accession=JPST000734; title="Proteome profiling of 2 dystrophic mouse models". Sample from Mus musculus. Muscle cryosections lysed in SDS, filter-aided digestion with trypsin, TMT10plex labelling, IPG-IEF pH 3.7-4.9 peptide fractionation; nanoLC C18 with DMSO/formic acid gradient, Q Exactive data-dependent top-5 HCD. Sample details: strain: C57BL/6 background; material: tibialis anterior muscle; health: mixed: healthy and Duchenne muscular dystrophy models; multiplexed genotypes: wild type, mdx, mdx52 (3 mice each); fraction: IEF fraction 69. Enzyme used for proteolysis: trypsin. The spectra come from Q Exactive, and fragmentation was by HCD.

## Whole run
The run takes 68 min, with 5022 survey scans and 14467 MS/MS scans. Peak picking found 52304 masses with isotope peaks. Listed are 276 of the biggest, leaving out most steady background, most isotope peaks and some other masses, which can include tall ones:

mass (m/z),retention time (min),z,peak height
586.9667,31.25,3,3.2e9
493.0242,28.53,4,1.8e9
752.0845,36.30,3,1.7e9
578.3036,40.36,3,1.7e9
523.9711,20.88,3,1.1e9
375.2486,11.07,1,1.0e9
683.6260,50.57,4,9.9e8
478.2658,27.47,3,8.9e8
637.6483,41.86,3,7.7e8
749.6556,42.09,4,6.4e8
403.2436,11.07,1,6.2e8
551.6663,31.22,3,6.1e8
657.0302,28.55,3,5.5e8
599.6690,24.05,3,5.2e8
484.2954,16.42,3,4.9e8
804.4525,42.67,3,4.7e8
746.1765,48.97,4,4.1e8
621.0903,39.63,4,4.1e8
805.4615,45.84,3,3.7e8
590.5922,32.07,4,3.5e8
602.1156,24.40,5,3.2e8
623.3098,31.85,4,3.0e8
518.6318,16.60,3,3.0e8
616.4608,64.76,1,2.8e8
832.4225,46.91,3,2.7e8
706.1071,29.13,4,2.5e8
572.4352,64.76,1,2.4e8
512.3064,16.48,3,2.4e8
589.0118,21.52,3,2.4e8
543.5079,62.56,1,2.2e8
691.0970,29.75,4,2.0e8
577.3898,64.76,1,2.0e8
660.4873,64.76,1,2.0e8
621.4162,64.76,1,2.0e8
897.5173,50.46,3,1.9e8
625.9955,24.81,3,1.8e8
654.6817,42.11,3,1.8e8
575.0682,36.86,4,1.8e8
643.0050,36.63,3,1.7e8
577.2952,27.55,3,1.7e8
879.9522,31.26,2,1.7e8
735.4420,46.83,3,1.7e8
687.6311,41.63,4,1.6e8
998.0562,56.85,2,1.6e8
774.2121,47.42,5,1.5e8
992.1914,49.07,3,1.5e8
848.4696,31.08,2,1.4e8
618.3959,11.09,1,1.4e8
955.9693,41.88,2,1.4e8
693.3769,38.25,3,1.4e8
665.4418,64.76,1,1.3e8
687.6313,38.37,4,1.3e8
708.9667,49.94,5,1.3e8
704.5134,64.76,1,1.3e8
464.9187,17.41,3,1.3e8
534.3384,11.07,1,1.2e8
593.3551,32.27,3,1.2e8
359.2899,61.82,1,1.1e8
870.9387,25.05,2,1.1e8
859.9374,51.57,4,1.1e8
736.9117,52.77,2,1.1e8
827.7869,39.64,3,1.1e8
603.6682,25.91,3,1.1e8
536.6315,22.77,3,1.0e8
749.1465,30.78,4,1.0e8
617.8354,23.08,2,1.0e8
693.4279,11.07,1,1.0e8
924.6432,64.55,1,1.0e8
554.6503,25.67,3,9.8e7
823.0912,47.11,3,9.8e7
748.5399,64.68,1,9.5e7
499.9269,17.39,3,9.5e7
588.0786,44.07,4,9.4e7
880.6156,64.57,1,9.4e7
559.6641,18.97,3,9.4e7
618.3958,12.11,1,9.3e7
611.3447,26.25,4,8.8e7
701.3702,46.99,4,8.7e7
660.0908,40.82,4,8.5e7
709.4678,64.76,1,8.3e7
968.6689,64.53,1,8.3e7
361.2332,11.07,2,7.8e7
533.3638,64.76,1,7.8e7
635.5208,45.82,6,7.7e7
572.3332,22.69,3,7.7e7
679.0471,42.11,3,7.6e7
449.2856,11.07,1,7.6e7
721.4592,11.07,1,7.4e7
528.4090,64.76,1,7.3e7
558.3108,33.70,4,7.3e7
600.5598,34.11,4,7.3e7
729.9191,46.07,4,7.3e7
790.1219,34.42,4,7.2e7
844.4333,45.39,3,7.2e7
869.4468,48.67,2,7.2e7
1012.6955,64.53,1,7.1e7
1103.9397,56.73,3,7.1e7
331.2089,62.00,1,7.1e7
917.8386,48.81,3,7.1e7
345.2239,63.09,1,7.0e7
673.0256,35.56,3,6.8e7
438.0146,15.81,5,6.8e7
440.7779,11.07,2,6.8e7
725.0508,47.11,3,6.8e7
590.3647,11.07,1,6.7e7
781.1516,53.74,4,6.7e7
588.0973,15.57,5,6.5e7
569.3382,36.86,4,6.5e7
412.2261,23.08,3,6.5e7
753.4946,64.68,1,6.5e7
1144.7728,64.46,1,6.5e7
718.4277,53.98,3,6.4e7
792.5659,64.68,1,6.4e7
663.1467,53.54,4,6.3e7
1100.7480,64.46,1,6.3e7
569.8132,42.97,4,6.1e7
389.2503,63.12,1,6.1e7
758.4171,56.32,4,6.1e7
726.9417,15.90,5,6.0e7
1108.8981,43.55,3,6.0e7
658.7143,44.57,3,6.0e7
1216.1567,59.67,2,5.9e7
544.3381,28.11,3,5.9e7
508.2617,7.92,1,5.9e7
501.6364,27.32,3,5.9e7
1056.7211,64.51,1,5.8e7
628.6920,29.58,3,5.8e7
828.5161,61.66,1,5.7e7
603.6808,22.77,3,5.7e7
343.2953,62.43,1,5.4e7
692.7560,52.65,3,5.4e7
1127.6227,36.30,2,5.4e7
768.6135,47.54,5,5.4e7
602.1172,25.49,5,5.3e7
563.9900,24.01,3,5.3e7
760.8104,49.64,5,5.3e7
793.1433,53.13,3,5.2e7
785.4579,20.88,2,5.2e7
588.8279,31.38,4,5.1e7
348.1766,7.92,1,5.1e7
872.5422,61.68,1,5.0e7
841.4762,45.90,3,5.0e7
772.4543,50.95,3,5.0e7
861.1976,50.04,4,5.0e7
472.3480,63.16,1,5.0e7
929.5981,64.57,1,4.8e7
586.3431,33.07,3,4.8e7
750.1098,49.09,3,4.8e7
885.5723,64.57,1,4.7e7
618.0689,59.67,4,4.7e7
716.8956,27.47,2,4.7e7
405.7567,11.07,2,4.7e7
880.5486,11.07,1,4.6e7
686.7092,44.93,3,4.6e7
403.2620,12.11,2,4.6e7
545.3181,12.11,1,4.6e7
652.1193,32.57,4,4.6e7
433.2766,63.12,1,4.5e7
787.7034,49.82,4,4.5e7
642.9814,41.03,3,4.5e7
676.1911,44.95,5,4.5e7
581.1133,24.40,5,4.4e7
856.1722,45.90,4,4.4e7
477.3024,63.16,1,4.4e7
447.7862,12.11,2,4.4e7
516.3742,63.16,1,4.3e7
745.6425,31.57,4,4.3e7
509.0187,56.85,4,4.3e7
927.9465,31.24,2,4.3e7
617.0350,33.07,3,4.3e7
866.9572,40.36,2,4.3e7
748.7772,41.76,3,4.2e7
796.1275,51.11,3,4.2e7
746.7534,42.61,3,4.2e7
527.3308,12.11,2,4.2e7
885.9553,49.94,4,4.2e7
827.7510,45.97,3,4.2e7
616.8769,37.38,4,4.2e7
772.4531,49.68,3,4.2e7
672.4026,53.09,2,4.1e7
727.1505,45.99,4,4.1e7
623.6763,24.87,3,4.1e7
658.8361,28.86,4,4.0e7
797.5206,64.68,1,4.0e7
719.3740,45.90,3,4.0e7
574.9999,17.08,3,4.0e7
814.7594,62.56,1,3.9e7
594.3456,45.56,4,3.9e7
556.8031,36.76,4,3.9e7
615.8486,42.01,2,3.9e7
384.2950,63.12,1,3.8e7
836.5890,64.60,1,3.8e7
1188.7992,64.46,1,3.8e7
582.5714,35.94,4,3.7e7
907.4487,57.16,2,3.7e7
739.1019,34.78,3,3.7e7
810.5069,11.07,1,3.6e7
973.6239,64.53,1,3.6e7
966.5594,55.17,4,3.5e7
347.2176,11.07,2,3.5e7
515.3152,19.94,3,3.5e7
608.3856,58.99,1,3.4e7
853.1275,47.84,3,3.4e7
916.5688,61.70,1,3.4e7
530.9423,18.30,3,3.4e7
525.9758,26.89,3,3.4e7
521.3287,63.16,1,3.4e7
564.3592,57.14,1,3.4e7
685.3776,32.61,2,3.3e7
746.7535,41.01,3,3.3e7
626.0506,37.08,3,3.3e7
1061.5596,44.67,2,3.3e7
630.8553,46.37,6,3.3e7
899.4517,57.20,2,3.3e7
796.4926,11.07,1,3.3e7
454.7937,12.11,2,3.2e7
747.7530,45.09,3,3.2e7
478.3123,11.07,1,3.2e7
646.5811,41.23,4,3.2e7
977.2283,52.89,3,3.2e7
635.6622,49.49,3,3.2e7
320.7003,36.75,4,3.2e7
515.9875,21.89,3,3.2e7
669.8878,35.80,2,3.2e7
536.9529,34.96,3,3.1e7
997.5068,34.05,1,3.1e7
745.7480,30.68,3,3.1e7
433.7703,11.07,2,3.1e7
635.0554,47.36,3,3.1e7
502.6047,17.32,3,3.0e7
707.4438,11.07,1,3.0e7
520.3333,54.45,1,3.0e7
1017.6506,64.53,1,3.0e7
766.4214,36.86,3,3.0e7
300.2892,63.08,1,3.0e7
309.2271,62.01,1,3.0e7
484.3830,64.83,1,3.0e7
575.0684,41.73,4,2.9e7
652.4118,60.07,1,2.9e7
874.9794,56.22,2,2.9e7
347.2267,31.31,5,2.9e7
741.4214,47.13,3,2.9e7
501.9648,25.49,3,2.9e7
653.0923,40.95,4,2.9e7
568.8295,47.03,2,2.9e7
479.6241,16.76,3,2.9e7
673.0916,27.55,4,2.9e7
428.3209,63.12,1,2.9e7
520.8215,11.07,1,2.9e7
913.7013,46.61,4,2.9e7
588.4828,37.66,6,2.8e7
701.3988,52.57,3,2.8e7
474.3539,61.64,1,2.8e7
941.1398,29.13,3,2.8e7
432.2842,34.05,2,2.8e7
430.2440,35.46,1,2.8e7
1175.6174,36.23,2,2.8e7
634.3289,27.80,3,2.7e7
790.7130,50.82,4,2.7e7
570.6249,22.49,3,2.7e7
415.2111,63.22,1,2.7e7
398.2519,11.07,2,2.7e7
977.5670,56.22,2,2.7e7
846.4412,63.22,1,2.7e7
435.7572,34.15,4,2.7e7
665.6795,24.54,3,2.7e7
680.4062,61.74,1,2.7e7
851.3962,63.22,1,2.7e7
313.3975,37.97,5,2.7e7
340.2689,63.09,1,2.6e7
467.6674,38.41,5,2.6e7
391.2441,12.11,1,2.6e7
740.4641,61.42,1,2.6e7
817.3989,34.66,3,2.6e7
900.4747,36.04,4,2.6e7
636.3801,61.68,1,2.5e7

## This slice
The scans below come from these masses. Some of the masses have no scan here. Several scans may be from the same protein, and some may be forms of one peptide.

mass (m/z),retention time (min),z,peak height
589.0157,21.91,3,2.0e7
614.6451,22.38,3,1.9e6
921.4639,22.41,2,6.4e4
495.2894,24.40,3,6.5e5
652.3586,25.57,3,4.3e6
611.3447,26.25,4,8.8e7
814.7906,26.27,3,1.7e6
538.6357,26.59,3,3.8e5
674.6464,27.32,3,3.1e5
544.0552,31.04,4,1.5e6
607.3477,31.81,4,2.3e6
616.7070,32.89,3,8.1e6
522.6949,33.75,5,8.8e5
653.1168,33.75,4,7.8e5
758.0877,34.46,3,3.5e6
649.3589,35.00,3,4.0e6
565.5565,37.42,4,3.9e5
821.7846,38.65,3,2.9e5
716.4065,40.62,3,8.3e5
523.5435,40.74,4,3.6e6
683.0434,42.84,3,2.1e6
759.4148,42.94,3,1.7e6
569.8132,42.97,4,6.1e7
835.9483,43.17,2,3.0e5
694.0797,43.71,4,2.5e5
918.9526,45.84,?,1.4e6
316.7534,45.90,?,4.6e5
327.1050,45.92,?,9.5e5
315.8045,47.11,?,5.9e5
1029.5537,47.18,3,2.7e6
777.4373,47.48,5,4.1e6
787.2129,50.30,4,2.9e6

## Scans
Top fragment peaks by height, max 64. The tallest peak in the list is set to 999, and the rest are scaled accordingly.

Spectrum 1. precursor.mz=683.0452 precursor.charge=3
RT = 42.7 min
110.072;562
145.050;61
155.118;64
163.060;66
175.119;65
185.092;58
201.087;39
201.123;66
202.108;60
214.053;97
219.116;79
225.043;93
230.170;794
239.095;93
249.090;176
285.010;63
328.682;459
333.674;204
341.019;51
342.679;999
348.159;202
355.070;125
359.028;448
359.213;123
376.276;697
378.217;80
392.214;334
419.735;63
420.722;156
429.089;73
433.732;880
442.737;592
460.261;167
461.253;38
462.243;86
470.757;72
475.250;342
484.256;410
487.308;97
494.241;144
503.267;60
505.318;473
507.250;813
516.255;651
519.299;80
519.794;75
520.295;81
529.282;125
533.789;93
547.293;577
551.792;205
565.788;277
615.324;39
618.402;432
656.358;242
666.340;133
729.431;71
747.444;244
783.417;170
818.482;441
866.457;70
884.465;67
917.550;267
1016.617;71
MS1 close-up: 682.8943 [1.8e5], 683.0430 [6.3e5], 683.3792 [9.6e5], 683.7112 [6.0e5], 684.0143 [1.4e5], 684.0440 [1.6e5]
Call: (+229.16)-ETSHVTM(+15.99)VVAELEK(+229.16)
Posterior probability: 0.99
Lower-ranked matches: none
Protein: E3 ubiquitin-protein transferase MAEA (Maea, Q4VC33)
Fragment annotation: b4++ = 342.679, b6-H2O++ = 433.732, b7-H2O++ = 507.250, whole tag = 230.170, y1+ = 376.276, b7++ = 516.255, b6++ = 442.737, b3+ = 547.293, immonium H = 110.072, y2+ = 505.318, y5+ = 818.482, y3+ = 618.402, b5++ = 392.214, b8++ = 565.788, y6+ = 917.550, y4+ = 747.444, b4-H2O++ = 333.674, internal VTM(+15.99) = 348.159, internal TM(+15.99) = 249.090, b5+ = 783.417, b2+ = 460.261, b4-H2O+ = 666.340, b3-H2O+ = 529.282, b1+ = 359.213, y2-H2O+ = 487.308, a3+ = 519.299, y7+ = 1016.617, y4-H2O+ = 729.431, b6-H2O+ = 866.457, b6+ = 884.465, internal VT = 201.123, internal AE = 201.087, b9++ = 615.324

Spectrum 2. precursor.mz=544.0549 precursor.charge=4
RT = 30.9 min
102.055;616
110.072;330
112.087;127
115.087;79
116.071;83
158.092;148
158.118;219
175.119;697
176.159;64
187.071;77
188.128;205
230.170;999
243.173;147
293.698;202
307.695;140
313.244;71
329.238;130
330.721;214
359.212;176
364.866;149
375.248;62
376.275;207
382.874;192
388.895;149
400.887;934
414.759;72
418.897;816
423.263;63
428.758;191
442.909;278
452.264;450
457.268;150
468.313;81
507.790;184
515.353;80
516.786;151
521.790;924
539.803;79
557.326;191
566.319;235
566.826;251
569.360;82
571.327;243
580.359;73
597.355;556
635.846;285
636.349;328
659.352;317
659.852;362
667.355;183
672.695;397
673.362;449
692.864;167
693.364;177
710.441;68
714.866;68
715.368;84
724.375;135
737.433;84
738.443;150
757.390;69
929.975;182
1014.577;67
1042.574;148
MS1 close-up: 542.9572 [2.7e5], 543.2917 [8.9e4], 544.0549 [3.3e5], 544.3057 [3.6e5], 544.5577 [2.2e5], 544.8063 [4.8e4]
Call: (+229.16)-VRELEGEVENEQK(+229.16)R
Posterior probability: 0.99
Lower-ranked matches: none
Protein: Myosin-1 (Myh1, Q5SX40) (or a close relative)
Fragment annotation: whole tag = 230.170, b7++ = 521.790, y1+ = 175.119, immonium E = 102.055, b3-NH3+ = 597.355, y5++ = 452.264, y9++ iso1 = 659.852, b9++ iso1 = 636.349, y9++ = 659.352, b9++ = 635.846, y7++ iso1 = 566.826, b8++ = 571.327, y7++ = 566.319, y3++ = 330.721, b5++ = 428.758, b10++ iso1 = 693.364, b10++ = 692.864, y6++ = 516.786, b6++ = 457.268, y1-NH3+ = 158.092, b7+ = 1042.574, b2++ = 243.173, b3++ = 307.695, b1+ = 329.238, immonium R-NH3 = 112.087, y10-H2O++ iso1 = 715.368, b2-NH3+ = 468.313, y2-NH3+ = 515.353, prec-NH3++++ = 539.803, b11++ = 757.390, b4-NH3+ = 710.441, y10-H2O++ = 714.866, a7+ = 1014.577

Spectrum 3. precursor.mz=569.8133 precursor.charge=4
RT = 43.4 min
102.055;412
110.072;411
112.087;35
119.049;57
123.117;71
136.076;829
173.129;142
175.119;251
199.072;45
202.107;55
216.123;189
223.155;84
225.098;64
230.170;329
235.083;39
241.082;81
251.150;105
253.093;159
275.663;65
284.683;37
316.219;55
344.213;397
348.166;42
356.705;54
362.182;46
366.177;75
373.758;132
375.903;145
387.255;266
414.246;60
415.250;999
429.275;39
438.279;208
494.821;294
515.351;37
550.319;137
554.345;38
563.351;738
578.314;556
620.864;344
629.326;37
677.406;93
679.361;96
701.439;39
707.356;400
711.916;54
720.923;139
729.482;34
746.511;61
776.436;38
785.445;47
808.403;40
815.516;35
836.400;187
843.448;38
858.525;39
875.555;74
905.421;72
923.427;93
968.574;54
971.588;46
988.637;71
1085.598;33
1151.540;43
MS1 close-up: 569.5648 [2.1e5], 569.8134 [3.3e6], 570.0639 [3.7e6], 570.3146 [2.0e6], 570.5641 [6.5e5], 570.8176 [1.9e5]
Call: (+229.16)-NAYEESLDHLETLK(+229.16)R
Posterior probability: 0.99
Lower-ranked matches: none
Protein: Myosin-1 (Myh1, Q5SX40)
Fragment annotation: b2+ = 415.250, immonium Y = 136.076, y7++ = 563.351, b3+ = 578.314, immonium E = 102.055, immonium H = 110.072, b4+ = 707.356, b1+ = 344.213, y8++ = 620.864, whole tag = 230.170, y6++ = 494.821, a2+ = 387.255, y1+ = 175.119, y5++ = 438.279, b5+ = 836.400, internal DH = 253.093, y7+++ = 375.903, y10++ = 720.923, a3+ = 550.319, y4++ = 373.758, internal HL = 251.150, a4+ = 679.361, b6+ = 923.427, y9++ = 677.406, internal HL-CO = 223.155, internal LDH = 366.177, y5+ = 875.555, b6-H2O+ = 905.421, y6+ = 988.637, internal DH-CO = 225.098, y4+ = 746.511, y8+++ = 414.246, a1+ = 316.219, y10-H2O++ = 711.916, y11++ = 785.445, b8+ = 1151.540, a5+ = 808.403, y5-NH3+ = 858.525, internal ETLK(+229.16) = 701.439, y5-H2O++ = 429.275, y11-H2O++ = 776.436, y7-H2O++ = 554.345, y2-NH3+ = 515.351, immonium R-NH3 = 112.087, y4-NH3+ = 729.482

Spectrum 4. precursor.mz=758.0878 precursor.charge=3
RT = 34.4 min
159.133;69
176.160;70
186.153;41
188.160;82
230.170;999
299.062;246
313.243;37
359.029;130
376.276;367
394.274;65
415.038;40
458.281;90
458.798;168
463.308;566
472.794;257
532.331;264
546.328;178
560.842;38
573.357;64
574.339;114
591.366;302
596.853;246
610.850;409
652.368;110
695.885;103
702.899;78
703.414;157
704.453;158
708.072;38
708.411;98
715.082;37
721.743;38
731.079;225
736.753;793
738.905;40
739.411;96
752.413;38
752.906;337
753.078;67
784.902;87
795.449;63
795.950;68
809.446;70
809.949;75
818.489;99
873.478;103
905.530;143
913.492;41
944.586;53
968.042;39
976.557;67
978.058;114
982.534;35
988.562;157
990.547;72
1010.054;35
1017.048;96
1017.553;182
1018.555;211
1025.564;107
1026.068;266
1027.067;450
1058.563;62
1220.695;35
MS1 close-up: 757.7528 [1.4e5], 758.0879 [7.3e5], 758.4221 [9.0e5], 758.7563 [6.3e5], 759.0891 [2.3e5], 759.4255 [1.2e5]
Call: (+229.16)-K(+100.02)K(+229.16)EFEM(+15.99)SNLQSK(+229.16)
Posterior probability: 0.90
Lower-ranked matches: none
Protein: Myosin-1 (Myh1, Q5SX40) (or a close relative)
Fragment annotation: whole tag = 230.170, prec-CH4SO+++ = 736.753, y2+ = 463.308, b5++ = 610.850, y1+ = 376.276, y3+ = 591.366, b3++ = 472.794, b4++ = 546.328, y4+ = 704.453, y7-CH4SO+ = 988.562, y6+ = 905.530, y3-NH3+ = 574.339, y5+ = 818.489, b1+ = 458.281, b8++ = 784.902, y3-H2O+ = 573.357, b3+ = 944.586, prec-NH3+++ = 752.413, b5+ = 1220.695

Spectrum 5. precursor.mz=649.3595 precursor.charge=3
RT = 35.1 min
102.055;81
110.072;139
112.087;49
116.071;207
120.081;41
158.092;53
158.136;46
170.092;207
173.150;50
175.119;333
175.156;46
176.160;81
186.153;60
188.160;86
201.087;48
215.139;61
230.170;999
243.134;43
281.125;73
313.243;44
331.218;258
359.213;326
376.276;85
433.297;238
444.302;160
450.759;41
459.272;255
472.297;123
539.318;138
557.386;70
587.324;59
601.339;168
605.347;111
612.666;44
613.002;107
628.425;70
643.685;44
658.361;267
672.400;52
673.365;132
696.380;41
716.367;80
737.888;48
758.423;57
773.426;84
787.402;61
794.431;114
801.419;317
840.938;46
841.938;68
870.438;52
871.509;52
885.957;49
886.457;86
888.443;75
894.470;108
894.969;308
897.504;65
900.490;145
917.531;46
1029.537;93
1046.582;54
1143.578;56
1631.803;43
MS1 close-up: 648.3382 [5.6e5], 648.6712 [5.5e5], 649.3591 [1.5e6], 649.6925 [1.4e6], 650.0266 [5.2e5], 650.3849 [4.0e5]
Call: (+229.16)-ELEGE(+14.02)VENE(+14.02)QK(+229.16)R
Posterior probability: 0.90
Lower-ranked matches: none
Protein: Myosin-1 (Myh1, Q5SX40) (or a close relative)
Fragment annotation: whole tag = 230.170, y1+ = 175.119, b1+ = 359.213, b5+ = 801.419, b4+ = 658.361, a1+ = 331.218, y5++ = 459.272, b3+ = 601.339, a2+ = 444.302, b6+ = 900.490, y9++ = 673.365, b2+ = 472.297, y11++ = 794.431, b7+ = 1029.537, a5+ = 773.426, immonium E = 102.055, b8+ = 1143.578, y6+ = 1046.582, y1-NH3+ = 158.092, immonium R-NH3 = 112.087, y10++ = 737.888, y5+ = 917.531, prec-NH3+++ = 643.685, y5-NH3++ = 450.759

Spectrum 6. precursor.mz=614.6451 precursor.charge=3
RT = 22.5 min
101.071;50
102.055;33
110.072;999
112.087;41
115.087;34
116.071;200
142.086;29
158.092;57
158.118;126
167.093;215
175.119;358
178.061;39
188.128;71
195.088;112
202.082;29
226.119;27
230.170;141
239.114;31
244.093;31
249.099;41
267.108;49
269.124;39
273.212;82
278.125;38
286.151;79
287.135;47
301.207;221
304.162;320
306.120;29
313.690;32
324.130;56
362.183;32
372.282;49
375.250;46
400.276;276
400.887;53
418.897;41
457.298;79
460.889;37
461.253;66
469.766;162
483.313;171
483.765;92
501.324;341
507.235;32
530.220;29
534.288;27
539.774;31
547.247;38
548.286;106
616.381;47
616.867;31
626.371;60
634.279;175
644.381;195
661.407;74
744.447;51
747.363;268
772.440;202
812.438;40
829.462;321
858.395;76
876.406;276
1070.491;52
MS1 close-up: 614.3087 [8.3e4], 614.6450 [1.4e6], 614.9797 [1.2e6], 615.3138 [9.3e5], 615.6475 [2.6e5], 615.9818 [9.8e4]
Call: (+229.16)-AVTE(+14.02)QGHELSNEER
Posterior probability: 0.90
Lower-ranked matches: none
Protein: 14-3-3 protein beta/alpha (Ywhab, Q9CQV8)
Fragment annotation: immonium H = 110.072, y1+ = 175.119, b3+ = 501.324, b6+ = 829.462, y2+ = 304.162, b2+ = 400.276, y7+ = 876.406, y6+ = 747.363, b1+ = 301.207, internal GH-CO = 167.093, b5+ = 772.440, b4+ = 644.381, y5+ = 634.279, b3-H2O+ = 483.313, whole tag = 230.170, internal GH = 195.088, b8++ = 548.286, b7++ = 483.765, a1+ = 273.212, y2-H2O+ = 286.151, y7-H2O+ = 858.395, b4-H2O+ = 626.371, y1-NH3+ = 158.092, internal GHE = 324.130, y9+ = 1070.491, a5+ = 744.447, immonium Q = 101.071, a2+ = 372.282, internal HE = 267.108, y2-NH3+ = 287.135, immonium R-NH3 = 112.087, internal HE-H2O = 249.099, b6-NH3+ = 812.438, y4+ = 547.247, immonium E = 102.055, y8++ = 507.235, internal NE = 244.093, b8-NH3++ = 539.774, internal HE-CO = 239.114, internal SN = 202.082, y4-NH3+ = 530.220, internal GHE-H2O = 306.120

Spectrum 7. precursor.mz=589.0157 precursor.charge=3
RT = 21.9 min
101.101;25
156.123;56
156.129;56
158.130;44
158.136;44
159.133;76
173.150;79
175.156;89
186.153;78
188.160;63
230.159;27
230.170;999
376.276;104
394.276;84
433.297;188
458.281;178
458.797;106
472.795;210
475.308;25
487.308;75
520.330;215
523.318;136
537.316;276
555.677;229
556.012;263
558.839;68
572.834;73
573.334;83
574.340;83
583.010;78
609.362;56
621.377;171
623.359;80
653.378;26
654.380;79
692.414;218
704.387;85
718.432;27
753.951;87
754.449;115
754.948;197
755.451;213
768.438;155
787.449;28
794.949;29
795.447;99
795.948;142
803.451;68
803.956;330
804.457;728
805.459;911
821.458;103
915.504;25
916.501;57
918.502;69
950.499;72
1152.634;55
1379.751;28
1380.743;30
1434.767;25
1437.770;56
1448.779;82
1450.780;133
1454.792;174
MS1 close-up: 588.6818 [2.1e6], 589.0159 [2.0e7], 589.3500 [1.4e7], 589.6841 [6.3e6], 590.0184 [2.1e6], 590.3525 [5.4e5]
Call: (+229.16)-K(+100.02)K(+229.16)EEATSGK(+229.16)
Posterior probability: 0.90
Lower-ranked matches: none
Protein: Myosin-1 (Myh1, Q5SX40) (or a close relative)
Fragment annotation: whole tag = 230.170, b4++ = 537.316, y5+ = 692.414, y3+ = 520.330, b3++ = 472.795, y2+ = 433.297, b1+ = 458.281, y4+ = 621.377, y1+ = 376.276, y6+ = 821.458, b5++ iso1 = 573.334, b6++ = 623.359, y8++ = 654.380, prec-H2O+++ = 583.010, b5++ = 572.834, y7+ = 950.499, y6-H2O+ = 803.451

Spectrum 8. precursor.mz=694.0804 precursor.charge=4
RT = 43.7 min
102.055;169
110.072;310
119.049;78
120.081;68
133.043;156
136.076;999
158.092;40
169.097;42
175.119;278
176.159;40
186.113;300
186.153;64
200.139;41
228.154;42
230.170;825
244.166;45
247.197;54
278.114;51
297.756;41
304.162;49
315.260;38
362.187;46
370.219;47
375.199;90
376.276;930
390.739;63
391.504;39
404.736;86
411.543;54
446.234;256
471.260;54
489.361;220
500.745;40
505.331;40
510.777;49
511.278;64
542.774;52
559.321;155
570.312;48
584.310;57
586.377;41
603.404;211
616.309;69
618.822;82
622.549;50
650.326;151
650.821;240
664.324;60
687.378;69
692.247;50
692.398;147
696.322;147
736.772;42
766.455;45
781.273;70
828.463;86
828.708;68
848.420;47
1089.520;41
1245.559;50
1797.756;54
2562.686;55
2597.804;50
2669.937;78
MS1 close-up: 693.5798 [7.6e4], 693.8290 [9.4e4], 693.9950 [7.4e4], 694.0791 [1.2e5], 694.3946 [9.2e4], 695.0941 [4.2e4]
Call: (+229.16)-DRVAHM(+15.99)EFC(+57.02)YQELC(+57.02)QLAAER via the M+2 peak
Posterior probability: 0.98
Lower-ranked matches: none
Protein: Spectrin beta chain, non-erythrocytic 1 (Sptbn1, Q62261)
Fragment annotation: immonium Y = 136.076, whole tag = 230.170, immonium H = 110.072, y1+ = 175.119, y4+ = 446.234, immonium E = 102.055, immonium C(cam) = 133.043, y5+ = 559.321, b9++ = 696.322, y3+ = 375.199, b5++ = 404.736, b8++ = 616.309, y6+ = 687.378, immonium F = 120.081, b7++ = 542.774, y2+ = 304.162, b7+++ = 362.187, y1-NH3+ = 158.092

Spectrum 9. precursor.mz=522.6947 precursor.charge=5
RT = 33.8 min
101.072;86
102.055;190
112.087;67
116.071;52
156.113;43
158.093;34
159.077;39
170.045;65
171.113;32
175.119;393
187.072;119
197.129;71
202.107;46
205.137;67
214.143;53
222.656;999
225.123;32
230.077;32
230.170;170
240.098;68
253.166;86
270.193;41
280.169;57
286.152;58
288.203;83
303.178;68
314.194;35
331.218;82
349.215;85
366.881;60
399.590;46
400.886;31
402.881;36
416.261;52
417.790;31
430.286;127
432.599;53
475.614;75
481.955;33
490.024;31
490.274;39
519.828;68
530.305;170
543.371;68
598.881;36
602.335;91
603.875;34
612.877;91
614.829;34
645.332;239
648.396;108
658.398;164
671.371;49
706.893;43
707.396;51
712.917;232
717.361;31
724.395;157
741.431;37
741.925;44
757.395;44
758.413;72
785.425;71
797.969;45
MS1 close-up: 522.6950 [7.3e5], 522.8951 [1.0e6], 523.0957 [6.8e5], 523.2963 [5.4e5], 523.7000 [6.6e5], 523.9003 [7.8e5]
Call: (+229.16)-KK(+229.16)HADSVAELGEQIDNLQR
Posterior probability: 0.85
Lower-ranked matches: K(+229.16)K(+229.16)HADSVAELGEQIDNLQR - 0.10
Protein: Myosin-1 (Myh1, Q5SX40) (or a close relative)
Fragment annotation for the first candidate: y1+ = 175.119, y5+ = 645.332, b9++ = 712.917, immonium E = 102.055, whole tag = 230.170, y4+ = 530.305, b8++ = 648.396, b7++ = 612.877, immonium Q = 101.072, b9+++ = 475.614, y6+ = 758.413, b5++ = 519.828, y2+ = 303.178, immonium R-NH3 = 112.087, y2-NH3+ = 286.152, b8+++ = 432.599, y3+ = 416.261, b11++ = 797.969, b7-H2O++ = 603.875, y1-NH3+ = 158.093, b3-H2O++ = 417.790

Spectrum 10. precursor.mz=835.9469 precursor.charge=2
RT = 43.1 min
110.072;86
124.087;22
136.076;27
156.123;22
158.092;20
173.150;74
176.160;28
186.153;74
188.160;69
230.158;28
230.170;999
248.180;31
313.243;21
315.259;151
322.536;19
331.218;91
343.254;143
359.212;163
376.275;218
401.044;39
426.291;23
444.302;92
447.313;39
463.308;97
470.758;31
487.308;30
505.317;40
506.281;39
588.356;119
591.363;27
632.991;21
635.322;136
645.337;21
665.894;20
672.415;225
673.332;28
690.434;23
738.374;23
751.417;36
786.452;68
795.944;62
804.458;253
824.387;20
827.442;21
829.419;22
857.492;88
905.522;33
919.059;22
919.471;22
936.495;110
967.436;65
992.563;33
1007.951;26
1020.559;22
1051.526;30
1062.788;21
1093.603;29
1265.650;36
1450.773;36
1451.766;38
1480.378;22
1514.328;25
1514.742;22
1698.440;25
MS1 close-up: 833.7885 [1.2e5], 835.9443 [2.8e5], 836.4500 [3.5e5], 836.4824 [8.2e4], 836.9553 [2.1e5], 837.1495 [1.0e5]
Against scan 4, this peptide measures about 601.36 Da lighter. Recurring here: that scan's y1+, y2+, y3+ and y6+.
Call: (+229.16)-EFEMSNLQSK(+229.16)
Posterior probability: 0.99
Lower-ranked matches: none
Protein: Myosin-1 (Myh1, Q5SX40) (or a close relative)
Fragment annotation: whole tag = 230.170, y1+ = 376.275, b1+ = 359.212, b3+ = 635.322, y2+ = 463.308, a1+ = 331.218, b6+ = 967.436, b2+ = 506.281, y6+ = 905.522, y3+ = 591.363

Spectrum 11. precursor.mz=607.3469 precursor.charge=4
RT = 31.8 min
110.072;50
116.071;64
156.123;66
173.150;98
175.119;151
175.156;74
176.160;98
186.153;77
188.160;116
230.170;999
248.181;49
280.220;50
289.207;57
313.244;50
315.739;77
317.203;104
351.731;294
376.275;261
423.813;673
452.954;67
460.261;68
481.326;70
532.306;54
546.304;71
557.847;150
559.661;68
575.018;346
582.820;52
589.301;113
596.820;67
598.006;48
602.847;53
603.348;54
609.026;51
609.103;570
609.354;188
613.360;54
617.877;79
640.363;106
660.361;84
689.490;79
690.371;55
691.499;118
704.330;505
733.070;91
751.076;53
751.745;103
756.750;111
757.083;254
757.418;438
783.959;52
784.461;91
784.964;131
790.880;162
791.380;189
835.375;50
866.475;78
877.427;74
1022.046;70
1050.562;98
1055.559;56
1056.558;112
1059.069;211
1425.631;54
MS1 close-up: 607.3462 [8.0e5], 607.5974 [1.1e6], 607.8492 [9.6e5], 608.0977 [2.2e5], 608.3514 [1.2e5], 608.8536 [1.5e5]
Call: (+229.16)-SE(+14.02)EDMK(+229.16)GSEDLK(+229.16)K(+229.16)
Posterior probability: 0.80
Lower-ranked matches: (+229.16)-SEE(+14.02)DMK(+229.16)GSEDLK(+229.16)K(+229.16) - 0.05
Protein: Myoglobin (Mb, P04247)
Fragment annotation for the first candidate: whole tag = 230.170, y3++ = 423.813, b4+ = 704.330, y9+++ = 575.018, y1+ = 376.275, b10++ iso1 = 791.380, b10++ = 790.880, b3+ = 589.301, b1+ = 317.203, y7++ = 617.877, y4++ = 481.326, b2+ = 460.261, b6++ = 596.820, a1+ = 289.207, y10+++ = 613.360, prec-H2O++++ = 602.847, b5+ = 835.375

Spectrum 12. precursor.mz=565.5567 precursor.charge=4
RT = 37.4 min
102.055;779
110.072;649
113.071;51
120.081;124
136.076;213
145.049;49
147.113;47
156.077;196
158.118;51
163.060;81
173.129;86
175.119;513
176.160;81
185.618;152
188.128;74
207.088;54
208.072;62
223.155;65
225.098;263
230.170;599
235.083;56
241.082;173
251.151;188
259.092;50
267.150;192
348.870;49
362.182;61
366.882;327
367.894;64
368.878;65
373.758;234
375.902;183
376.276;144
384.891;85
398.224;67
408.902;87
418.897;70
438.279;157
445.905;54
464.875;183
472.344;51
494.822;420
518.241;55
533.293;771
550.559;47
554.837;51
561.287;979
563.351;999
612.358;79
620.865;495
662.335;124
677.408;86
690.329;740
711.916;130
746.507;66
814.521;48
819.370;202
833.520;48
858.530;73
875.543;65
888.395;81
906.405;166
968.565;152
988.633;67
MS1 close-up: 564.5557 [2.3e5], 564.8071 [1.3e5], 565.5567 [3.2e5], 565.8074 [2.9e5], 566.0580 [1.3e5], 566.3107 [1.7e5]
Compared with scan 3, this peptide measures about 17.03 Da lighter. Shared peaks include scan 3's y5+, y5++, y6+, y6++, y7++, y7+++, y8++ and y9++. Shifted by that mass: that scan's b2+ to 398.224, b3+ to 561.287, b4+ to 690.329, b5+ to 819.370, b6+ to 906.405.
Call: (+229.16)-N(-17.03)AYEESLDHLETLK(+229.16)R
Posterior probability: 0.75
Lower-ranked matches: none
Protein: Myosin-1 (Myh1, Q5SX40), if the peptide is right
Fragment annotation: y7++ = 563.351, b3+ = 561.287, immonium E = 102.055, a3+ = 533.293, b4+ = 690.329, immonium H = 110.072, whole tag = 230.170, y1+ = 175.119, y8++ = 620.865, y6++ = 494.822, y4++ = 373.758, immonium Y = 136.076, b5+ = 819.370, internal HL = 251.151, y7+++ = 375.902, internal EE-H2O = 241.082, b6+ = 906.405, y5++ = 438.279, y10-H2O++ = 711.916, a4+ = 662.335, y9++ = 677.408, b6-H2O+ = 888.395, y5-NH3+ = 858.530, b2+ = 398.224, y6+ = 988.633, y4+ = 746.507, y5+ = 875.543, internal HL-CO = 223.155, y7-NH3++ = 554.837, internal EE = 259.092

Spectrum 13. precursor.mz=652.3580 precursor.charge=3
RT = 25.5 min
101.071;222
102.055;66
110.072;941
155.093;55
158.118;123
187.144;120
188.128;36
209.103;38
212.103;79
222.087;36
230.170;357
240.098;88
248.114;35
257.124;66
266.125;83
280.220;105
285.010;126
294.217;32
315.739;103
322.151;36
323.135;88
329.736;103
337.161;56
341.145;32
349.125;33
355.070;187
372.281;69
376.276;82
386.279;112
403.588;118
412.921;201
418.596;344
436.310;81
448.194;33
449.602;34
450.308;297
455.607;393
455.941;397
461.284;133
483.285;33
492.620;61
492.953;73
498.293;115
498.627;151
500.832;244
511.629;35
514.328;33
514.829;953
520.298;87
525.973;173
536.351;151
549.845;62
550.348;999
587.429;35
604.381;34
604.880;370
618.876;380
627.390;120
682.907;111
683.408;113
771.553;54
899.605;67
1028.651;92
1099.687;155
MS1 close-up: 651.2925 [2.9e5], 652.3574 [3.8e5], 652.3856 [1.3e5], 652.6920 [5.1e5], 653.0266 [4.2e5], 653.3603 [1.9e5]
Call: (+229.16)-K(+229.16)ALQEAHQQTLDD
Posterior probability: 0.98
Lower-ranked matches: none
Protein: Myosin-1 (Myh1, Q5SX40) (or a close relative)
Fragment annotation: b6++ = 550.348, b5++ = 514.829, immonium H = 110.072, b7++ = 618.876, whole tag = 230.170, b4++ = 450.308, immonium Q = 101.071, b6+ = 1099.687, b8++ iso1 = 683.408, b3++ = 386.279, b8++ = 682.907, b2++ = 329.736, b5+ = 1028.651, internal HQ = 266.125, b4+ = 899.605, immonium E = 102.055, internal QQ = 257.124, internal AHQ = 337.161, b3+ = 771.553, internal AH = 209.103, b1+ = 587.429, b1++ = 294.217

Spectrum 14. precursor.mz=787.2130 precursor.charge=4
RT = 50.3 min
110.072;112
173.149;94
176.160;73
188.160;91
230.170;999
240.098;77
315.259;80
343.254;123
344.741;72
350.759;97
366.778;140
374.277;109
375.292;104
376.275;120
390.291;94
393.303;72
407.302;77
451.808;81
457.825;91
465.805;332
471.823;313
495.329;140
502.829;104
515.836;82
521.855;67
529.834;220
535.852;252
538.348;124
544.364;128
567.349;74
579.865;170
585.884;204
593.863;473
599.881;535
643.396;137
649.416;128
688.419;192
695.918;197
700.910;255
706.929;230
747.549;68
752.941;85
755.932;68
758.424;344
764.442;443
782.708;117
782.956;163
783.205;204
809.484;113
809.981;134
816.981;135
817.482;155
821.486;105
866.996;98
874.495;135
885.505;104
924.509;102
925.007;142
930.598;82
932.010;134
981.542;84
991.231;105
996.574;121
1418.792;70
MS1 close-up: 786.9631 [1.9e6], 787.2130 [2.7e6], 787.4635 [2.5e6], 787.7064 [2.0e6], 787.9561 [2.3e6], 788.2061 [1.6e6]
Call: (+229.16)-IK(+229.16)LEQQVDDLEGSLEQEK(+229.16)K(+229.16)
Posterior probability: 0.99
Lower-ranked matches: none
Protein: Myosin-1 (Myh1, Q5SX40) (or a close relative)
Fragment annotation: whole tag = 230.170, b6++ = 599.881, b9++ = 764.442, b4++ = 471.823, b5++ = 535.852, b8++ = 706.929, prec-NH3++++ iso1 = 783.205, prec-NH3++++ = 782.956, y12++ = 925.007, y10++ = 809.981, b7++ = 649.416, b1+ = 343.254, y1+ = 376.275, prec-H2O++++ = 782.708, b11++ = 885.505, b2++ = 350.759, a1+ = 315.259, b3++ = 407.302, b9-NH3++ = 755.932

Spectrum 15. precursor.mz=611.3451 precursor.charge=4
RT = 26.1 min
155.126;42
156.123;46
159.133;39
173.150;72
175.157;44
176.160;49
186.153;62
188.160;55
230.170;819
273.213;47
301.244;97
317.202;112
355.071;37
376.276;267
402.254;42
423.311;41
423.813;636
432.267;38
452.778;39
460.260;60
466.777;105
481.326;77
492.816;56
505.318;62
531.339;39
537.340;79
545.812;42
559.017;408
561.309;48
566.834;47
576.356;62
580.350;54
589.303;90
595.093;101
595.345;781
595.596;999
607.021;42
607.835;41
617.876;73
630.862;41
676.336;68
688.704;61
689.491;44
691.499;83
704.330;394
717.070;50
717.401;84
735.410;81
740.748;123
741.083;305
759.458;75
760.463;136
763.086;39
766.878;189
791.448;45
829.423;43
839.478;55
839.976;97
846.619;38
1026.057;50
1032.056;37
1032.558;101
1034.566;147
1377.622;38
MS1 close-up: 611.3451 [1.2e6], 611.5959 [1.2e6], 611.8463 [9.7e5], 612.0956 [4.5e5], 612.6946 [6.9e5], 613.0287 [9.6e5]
Call: (+229.16)-SE(+14.02)EDM(+15.99)K(+229.16)GSEDLK(+229.16)K(+229.16)
Posterior probability: 0.85
Lower-ranked matches: (+229.16)-SEE(+14.02)DM(+15.99)K(+229.16)GSEDLK(+229.16)K(+229.16) - 0.05
Protein: Myoglobin (Mb, P04247)
Fragment annotation for the first candidate: prec-CH4SO++++ iso1 = 595.596, whole tag = 230.170, prec-CH4SO++++ = 595.345, y3++ = 423.813, b4+ = 704.330, y1+ = 376.276, b1+ = 317.202, b3+ = 589.303, y4++ = 481.326, y7++ = 617.876, a4+ = 676.336, b2+ = 460.260, y9+++ = 580.350, a3+ = 561.309, y8+++ = 531.339, y3+ = 846.619, a2+ = 432.267

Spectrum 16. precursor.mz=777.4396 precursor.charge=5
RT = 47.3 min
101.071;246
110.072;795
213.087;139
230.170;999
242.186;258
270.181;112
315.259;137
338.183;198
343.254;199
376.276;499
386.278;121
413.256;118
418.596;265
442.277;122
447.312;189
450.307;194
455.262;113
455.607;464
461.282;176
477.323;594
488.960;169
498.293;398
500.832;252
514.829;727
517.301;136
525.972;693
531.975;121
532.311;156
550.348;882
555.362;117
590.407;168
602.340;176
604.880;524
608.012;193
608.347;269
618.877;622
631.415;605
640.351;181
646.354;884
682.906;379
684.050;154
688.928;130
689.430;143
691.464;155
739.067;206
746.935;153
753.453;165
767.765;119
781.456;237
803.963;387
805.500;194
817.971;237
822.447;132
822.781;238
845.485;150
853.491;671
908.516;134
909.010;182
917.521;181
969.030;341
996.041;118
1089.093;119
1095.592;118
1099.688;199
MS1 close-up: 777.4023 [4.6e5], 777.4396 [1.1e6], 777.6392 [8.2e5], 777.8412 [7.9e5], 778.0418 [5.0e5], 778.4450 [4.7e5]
Compared with scan 13, the neutral mass is about 1928.11 Da heavier. The peaks in common include scan 13's b3++, b4++, b5++, b6+, b6++, b7++ and b8++.
Call: (+229.16)-K(+229.16)ALQEAHQQTLDDLQAEEDK(+229.16)VNTLTK(+229.16)
Posterior probability: 0.99
Lower-ranked matches: none
Protein: Myosin-1 (Myh1, Q5SX40) (or a close relative)
Fragment annotation: whole tag = 230.170, b13+++ = 646.354, b6++ = 550.348, immonium H = 110.072, b5++ = 514.829, y11++ = 853.491, b7++ = 618.877, y7++ = 631.415, y2+ = 477.323, y1+ = 376.276, b8+++ = 455.607, b9+++ = 498.293, b8++ = 682.906, b13++ = 969.030, b12+++ iso1 = 608.347, immonium Q = 101.071, y10++ = 817.971, b6+ = 1099.688, b4++ = 450.307, y5+ = 805.500, b12+++ = 608.012, y12-NH3++ = 909.010, y12++ = 917.521, y3+ = 590.407, y9++ = 753.453, b10+++ iso1 = 532.311, b14+++ = 684.050, b9++ = 746.935, b11-NH3++ = 845.485, y8++ iso1 = 689.430, y12-H2O++ = 908.516, y8++ = 688.928, b10+++ = 531.975, b3++ = 386.278, y15++ = 1089.093

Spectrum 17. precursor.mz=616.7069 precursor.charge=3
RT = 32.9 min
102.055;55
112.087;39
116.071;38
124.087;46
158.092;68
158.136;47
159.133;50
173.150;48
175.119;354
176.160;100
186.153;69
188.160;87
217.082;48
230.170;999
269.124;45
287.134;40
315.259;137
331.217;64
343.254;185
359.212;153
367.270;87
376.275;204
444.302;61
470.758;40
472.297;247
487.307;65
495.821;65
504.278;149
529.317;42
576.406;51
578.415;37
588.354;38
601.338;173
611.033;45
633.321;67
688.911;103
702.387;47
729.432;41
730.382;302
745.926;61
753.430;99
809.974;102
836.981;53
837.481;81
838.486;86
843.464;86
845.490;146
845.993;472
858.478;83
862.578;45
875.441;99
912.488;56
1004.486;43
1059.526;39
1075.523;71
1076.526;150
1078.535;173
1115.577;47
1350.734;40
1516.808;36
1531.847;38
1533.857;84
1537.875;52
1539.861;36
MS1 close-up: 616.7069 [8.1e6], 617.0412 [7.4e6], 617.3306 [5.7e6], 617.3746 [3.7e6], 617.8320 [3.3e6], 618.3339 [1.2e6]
Call: (+229.16)-LEGSLEQEK(+229.16)K(+229.16)
Posterior probability: 0.99
Lower-ranked matches: none
Protein: Myosin-1 (Myh1, Q5SX40) (or a close relative)
Fragment annotation: whole tag = 230.170, b2+ = 472.297, y1+ = 376.275, b1+ = 343.254, a1+ = 315.259, y8++ = 688.911, y9++ = 753.430, y2++ = 367.270, b6+ = 858.478, y4++ = 495.821, y4-NH3++ = 487.307, a2+ = 444.302, immonium E = 102.055, b8+ = 1115.577, prec-NH3+++ = 611.033, y3+ = 862.578, b3+ = 529.317, b5+ = 729.432

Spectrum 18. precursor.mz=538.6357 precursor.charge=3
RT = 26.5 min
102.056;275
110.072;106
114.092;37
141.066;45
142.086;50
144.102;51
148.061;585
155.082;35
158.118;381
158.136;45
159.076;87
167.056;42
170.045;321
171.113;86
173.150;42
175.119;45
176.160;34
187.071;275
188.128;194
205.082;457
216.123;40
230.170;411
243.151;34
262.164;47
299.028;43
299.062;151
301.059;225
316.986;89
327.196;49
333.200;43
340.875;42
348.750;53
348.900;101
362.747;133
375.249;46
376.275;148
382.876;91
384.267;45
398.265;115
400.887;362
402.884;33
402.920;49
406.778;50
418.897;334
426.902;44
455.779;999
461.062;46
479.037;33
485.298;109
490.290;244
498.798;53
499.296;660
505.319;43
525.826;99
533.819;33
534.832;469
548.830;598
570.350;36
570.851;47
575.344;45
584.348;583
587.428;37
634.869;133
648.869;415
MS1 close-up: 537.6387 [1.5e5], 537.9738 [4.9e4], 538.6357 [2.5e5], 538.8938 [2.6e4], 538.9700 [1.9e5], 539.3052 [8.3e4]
Call: (+229.16)-K(+229.16)HADSVAELGE
Posterior probability: 0.99
Lower-ranked matches: none
Protein: Myosin-1 (Myh1, Q5SX40) (or a close relative)
Fragment annotation: b4++ = 455.779, b5++ = 499.296, b6++ = 548.830, y1+ = 148.061, b7++ = 584.348, y2+ = 205.082, b8++ = 648.869, whole tag = 230.170, immonium E = 102.056, y2-H2O+ = 187.071, b5-H2O++ = 490.290, b2++ = 362.747, b3++ = 398.265, immonium H = 110.072, internal VA = 171.113, b7-H2O++ = 575.344, b1+ = 587.428

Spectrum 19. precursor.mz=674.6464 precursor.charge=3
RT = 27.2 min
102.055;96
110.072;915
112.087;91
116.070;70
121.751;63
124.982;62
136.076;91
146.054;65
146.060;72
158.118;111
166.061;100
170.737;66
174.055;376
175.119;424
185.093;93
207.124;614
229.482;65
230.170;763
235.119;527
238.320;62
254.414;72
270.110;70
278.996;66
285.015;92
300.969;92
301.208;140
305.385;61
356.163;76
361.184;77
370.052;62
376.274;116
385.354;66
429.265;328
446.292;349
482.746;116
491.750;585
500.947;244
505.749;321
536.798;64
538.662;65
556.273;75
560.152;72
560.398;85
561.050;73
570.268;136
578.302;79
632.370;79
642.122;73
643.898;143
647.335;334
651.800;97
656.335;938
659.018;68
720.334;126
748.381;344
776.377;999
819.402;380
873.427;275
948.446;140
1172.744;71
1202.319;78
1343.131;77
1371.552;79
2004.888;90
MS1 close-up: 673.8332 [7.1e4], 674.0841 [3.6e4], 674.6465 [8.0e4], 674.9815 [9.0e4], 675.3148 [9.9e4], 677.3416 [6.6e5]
Call: (+229.16)-AQW(+31.99)EPHEYPATM(+15.99)ER
Posterior probability: 0.85
Lower-ranked matches: none
Protein: WD repeat-containing protein 81 (Wdr81, Q5ND34)
Fragment annotation: b4+ = 776.377, y6-CH4SO+ = 656.335, immonium H = 110.072, whole tag = 230.170, y1+ = 175.119, y7-CH4SO+ = 819.402, a4+ = 748.381, b3+ = 647.335, b2+ = 429.265, b6++ = 505.749, b5+ = 873.427, y8-CH4SO+ = 948.446, b1+ = 301.208, b7++ = 570.268, y6+ = 720.334, b8++ = 651.800, immonium E = 102.055, immonium R-NH3 = 112.087, immonium Y = 136.076

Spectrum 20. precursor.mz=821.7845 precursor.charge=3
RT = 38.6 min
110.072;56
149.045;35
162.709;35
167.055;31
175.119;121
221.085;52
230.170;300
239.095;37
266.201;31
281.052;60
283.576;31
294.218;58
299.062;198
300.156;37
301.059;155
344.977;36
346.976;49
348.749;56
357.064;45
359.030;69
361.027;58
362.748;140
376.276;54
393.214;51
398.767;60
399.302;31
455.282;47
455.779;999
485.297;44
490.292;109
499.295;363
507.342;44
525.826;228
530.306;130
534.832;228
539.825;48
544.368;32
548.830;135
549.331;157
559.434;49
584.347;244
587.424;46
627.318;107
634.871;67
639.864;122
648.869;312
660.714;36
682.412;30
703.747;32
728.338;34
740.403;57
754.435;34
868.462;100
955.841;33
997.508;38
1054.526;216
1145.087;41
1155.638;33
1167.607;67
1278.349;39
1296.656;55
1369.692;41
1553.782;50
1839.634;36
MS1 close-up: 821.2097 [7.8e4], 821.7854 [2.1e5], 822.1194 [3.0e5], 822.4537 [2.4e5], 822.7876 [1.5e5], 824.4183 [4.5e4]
Against scan 18, the neutral mass is about 849.45 Da heavier. The peaks in common include that scan's b1+, b2++, b4++, b5++, b6++, b7++ and b8++. Shifted by that mass: scan 18's y1+ to 997.508 (y8+ here), y2+ to 1054.526 (y9+ here).
Call: (+229.16)-K(+229.16)HADSVAELGEQID(-18.01)NLQR
Posterior probability: 0.90
Lower-ranked matches: none
Protein: Myosin-1 (Myh1, Q5SX40) (or a close relative)
Fragment annotation: b4++ = 455.779, b5++ = 499.295, b8++ = 648.869, whole tag = 230.170, b7++ = 584.347, y9+ = 1054.526, b6++ iso1 = 549.331, b2++ = 362.748, b6++ = 548.830, y4+ = 530.306, b8-H2O++ = 639.864, y1+ = 175.119, b5-H2O++ = 490.292, y5+ = 627.318, y7+ = 868.462, y10+ = 1167.607, b1++ = 294.218, y6+ = 740.403, immonium H = 110.072, y11+ = 1296.656, y14+ = 1553.782, a1+ = 559.434, b6-H2O++ = 539.825, b1+ = 587.424, y8+ = 997.508, internal VAE = 300.156

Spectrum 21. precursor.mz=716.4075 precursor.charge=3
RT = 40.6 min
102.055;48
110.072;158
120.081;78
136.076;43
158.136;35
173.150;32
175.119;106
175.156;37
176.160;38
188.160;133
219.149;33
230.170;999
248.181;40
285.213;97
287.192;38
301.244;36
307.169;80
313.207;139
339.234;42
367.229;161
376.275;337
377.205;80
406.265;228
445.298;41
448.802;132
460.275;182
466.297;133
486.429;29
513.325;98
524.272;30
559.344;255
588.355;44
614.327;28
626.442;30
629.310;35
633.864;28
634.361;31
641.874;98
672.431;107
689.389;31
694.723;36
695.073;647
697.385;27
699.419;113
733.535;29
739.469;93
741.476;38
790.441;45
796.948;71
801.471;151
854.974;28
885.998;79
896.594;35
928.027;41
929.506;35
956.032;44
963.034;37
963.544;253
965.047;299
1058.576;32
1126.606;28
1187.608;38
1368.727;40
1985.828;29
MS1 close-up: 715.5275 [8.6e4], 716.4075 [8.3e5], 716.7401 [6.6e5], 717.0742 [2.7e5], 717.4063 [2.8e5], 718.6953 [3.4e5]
Call: (+229.16)-M(+15.99)FVLEQEEYK(+229.16)K(+229.16)
Posterior probability: 0.99
Lower-ranked matches: none
Protein: Myosin-1 (Myh1, Q5SX40) (or a close relative)
Fragment annotation: whole tag = 230.170, prec-CH4SO+++ = 695.073, y1+ = 376.275, b3-CH4SO+ = 559.344, b2-CH4SO+ = 460.275, b5-CH4SO+ = 801.471, y3++ = 448.802, b4-CH4SO+ = 672.431, y6++ = 641.874, y4++ = 513.325, b1+ = 377.205, y10++ = 885.998, immonium F = 120.081, immonium E = 102.055, immonium Y = 136.076, b8-CH4SO+ = 1187.608, y3+ = 896.594, b7-CH4SO+ = 1058.576, b2+ = 524.272, y2+ = 733.535, y7-H2O++ = 697.385

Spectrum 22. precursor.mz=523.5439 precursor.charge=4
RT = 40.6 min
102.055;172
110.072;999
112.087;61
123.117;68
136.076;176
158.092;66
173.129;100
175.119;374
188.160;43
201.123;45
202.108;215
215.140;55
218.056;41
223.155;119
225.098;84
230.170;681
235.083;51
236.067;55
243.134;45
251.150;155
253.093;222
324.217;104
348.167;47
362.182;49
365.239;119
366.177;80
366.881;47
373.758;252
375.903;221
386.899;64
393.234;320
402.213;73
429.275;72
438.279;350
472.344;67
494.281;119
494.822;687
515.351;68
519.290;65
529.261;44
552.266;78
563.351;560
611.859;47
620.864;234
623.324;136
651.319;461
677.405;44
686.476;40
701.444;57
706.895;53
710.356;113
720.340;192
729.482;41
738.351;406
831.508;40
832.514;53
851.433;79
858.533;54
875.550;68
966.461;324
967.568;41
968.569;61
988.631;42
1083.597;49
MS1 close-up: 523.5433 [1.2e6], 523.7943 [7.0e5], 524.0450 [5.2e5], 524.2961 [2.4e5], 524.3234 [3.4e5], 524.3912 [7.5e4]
Against scan 3, this peptide measures about 185.08 Da lighter. Shared peaks include scan 3's y5+, y5++, y6+, y6++, y7++, y7+++, y8++ and y9++. Shifted by that mass: scan 3's b3+ to 393.234 (b1+ here), b5+ to 651.319 (b3+ here), b6+ to 738.351 (b4+ here), b8+ to 966.461 (b6+ here).
Call: (+229.16)-YEESLDHLETLK(+229.16)R
Posterior probability: 0.99
Lower-ranked matches: none
Protein: Myosin-1 (Myh1, Q5SX40)
Fragment annotation: immonium H = 110.072, y6++ = 494.822, whole tag = 230.170, y7++ = 563.351, b3+ = 651.319, b4+ = 738.351, y1+ = 175.119, y5++ = 438.279, b6+ = 966.461, b1+ = 393.234, y4++ = 373.758, y8++ = 620.864, internal DH = 253.093, y7+++ = 375.903, b4-H2O+ = 720.340, immonium Y = 136.076, immonium E = 102.055, internal HL = 251.150, a3+ = 623.324, internal HL-CO = 223.155, a2+ = 494.281, a1+ = 365.239, a4+ = 710.356, internal SL-CO = 173.129, internal DH-CO = 225.098, internal LDH = 366.177, b5+ = 851.433, b7++ = 552.266, y5-H2O++ = 429.275, y5+ = 875.550, y2-NH3+ = 515.351, y1-NH3+ = 158.092, prec-NH3++++ = 519.290, immonium R-NH3 = 112.087, internal ETLK(+229.16) = 701.444, internal TL = 215.140, y5-NH3+ = 858.533, y8-H2O++ = 611.859, internal LE = 243.134, internal SL = 201.123, y9++ = 677.405, y6+ = 988.631, y4-NH3+ = 729.482

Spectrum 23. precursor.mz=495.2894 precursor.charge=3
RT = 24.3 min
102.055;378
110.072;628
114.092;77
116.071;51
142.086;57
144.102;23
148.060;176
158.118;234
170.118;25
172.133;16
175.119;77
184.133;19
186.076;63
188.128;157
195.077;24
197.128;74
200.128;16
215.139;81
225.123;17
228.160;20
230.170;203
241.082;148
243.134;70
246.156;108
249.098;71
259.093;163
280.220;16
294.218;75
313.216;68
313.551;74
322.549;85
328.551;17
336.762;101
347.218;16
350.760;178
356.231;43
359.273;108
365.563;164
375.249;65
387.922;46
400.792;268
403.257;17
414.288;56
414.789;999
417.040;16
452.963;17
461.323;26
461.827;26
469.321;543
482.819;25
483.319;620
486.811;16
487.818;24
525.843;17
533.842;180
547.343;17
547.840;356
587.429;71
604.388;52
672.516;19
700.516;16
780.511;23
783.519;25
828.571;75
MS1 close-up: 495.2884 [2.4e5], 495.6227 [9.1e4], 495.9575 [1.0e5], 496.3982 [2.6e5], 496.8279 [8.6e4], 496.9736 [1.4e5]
Call: (+229.16)-K(+229.16)IQHELEE
Posterior probability: 0.50
Lower-ranked matches: (+229.16)-K(+229.16)LQHELEE - 0.50
Protein: Myosin-1 (Myh1, Q5SX40) (or a close relative)
Fragment annotation for the first candidate: b3++ = 414.789, immonium H = 110.072, b4++ = 483.319, immonium E = 102.055, b5++ = 547.840, whole tag = 230.170, b2++ = 350.760, y1+ = 148.060, y2-H2O+ = 259.093, internal EL-CO = 215.139, b1++ = 294.218, b3+ = 828.571, b1+ = 587.429, internal EL = 243.134, b6++ = 604.388, a2+ = 672.516, internal EL-H2O = 225.123, b2+ = 700.516

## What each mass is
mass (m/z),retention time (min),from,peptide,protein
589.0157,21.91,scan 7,(+229.16)-K(+100.02)K(+229.16)EEATSGK(+229.16),Myh1 (or a close relative)
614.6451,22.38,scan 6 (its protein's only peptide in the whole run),(+229.16)-AVTE(+14.02)QGHELSNEER,Ywhab (rests on one peptide)
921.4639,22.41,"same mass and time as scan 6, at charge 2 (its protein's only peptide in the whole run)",(+229.16)-AVTE(+14.02)QGHELSNEER,Ywhab (rests on one peptide)
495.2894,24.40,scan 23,(+229.16)-K(+229.16)IQHELEE (I or L uncertain),Myh1 (or a close relative)
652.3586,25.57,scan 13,(+229.16)-K(+229.16)ALQEAHQQTLDD,Myh1 (or a close relative)
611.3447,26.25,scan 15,(+229.16)-SE(+14.02)EDM(+15.99)K(+229.16)GSEDLK(+229.16)K(+229.16) (site uncertain),Mb
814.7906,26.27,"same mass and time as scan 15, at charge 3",(+229.16)-SE(+14.02)EDM(+15.99)K(+229.16)GSEDLK(+229.16)K(+229.16) (site uncertain),Mb
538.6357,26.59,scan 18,(+229.16)-K(+229.16)HADSVAELGE,Myh1 (or a close relative)
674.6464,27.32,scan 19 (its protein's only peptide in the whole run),(+229.16)-AQW(+31.99)EPHEYPATM(+15.99)ER,Wdr81 (rests on one peptide)
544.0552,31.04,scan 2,(+229.16)-VRELEGEVENEQK(+229.16)R,Myh1 (or a close relative)
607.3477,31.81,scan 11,(+229.16)-SE(+14.02)EDMK(+229.16)GSEDLK(+229.16)K(+229.16) (site uncertain),Mb
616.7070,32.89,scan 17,(+229.16)-LEGSLEQEK(+229.16)K(+229.16),Myh1 (or a close relative)
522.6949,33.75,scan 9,(+229.16)-KK(+229.16)HADSVAELGEQIDNLQR (site uncertain),Myh1 (or a close relative)
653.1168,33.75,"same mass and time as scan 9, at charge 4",(+229.16)-KK(+229.16)HADSVAELGEQIDNLQR (site uncertain),Myh1 (or a close relative)
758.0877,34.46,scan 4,(+229.16)-K(+100.02)K(+229.16)EFEM(+15.99)SNLQSK(+229.16),Myh1 (or a close relative)
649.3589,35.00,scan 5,(+229.16)-ELEGE(+14.02)VENE(+14.02)QK(+229.16)R,Myh1 (or a close relative)
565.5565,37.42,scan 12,(+229.16)-N(-17.03)AYEESLDHLETLK(+229.16)R (uncertain),"Myh1, if the peptide is right"
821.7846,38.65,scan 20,(+229.16)-K(+229.16)HADSVAELGEQID(-18.01)NLQR,Myh1 (or a close relative)
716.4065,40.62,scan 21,(+229.16)-M(+15.99)FVLEQEEYK(+229.16)K(+229.16),Myh1 (or a close relative)
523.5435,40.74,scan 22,(+229.16)-YEESLDHLETLK(+229.16)R,Myh1
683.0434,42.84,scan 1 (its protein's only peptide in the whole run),(+229.16)-ETSHVTM(+15.99)VVAELEK(+229.16),Maea (rests on one peptide)
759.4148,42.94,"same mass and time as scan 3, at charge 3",(+229.16)-NAYEESLDHLETLK(+229.16)R,Myh1
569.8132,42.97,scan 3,(+229.16)-NAYEESLDHLETLK(+229.16)R,Myh1
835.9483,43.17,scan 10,(+229.16)-EFEMSNLQSK(+229.16),Myh1 (or a close relative)
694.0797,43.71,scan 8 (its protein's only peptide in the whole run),(+229.16)-DRVAHM(+15.99)EFC(+57.02)YQELC(+57.02)QLAAER via the M+2 peak,Sptbn1 (rests on one peptide)
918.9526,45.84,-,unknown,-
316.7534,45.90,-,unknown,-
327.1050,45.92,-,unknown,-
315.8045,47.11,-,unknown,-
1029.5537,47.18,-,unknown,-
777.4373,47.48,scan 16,(+229.16)-K(+229.16)ALQEAHQQTLDDLQAEEDK(+229.16)VNTLTK(+229.16),Myh1 (or a close relative)
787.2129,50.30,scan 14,(+229.16)-IK(+229.16)LEQQVDDLEGSLEQEK(+229.16)K(+229.16),Myh1 (or a close relative)

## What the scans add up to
- Scans 2, 3, 4, 5, 7, 9, 10, 13, 14, 16, 17, 18, 20, 21, 22 and 23: 16 peptides of Myosin-1 (Myh1, Q5SX40). These scans cover residues 206-214, 496-506, 1004-1029, 1032-1050, 1089-1100, 1201-1219, 1493-1507, 1826-1839 and 1905-1912 of its 1942 residues. 14 of the peptides could also come from a close relative. Scan 12 may belong here too.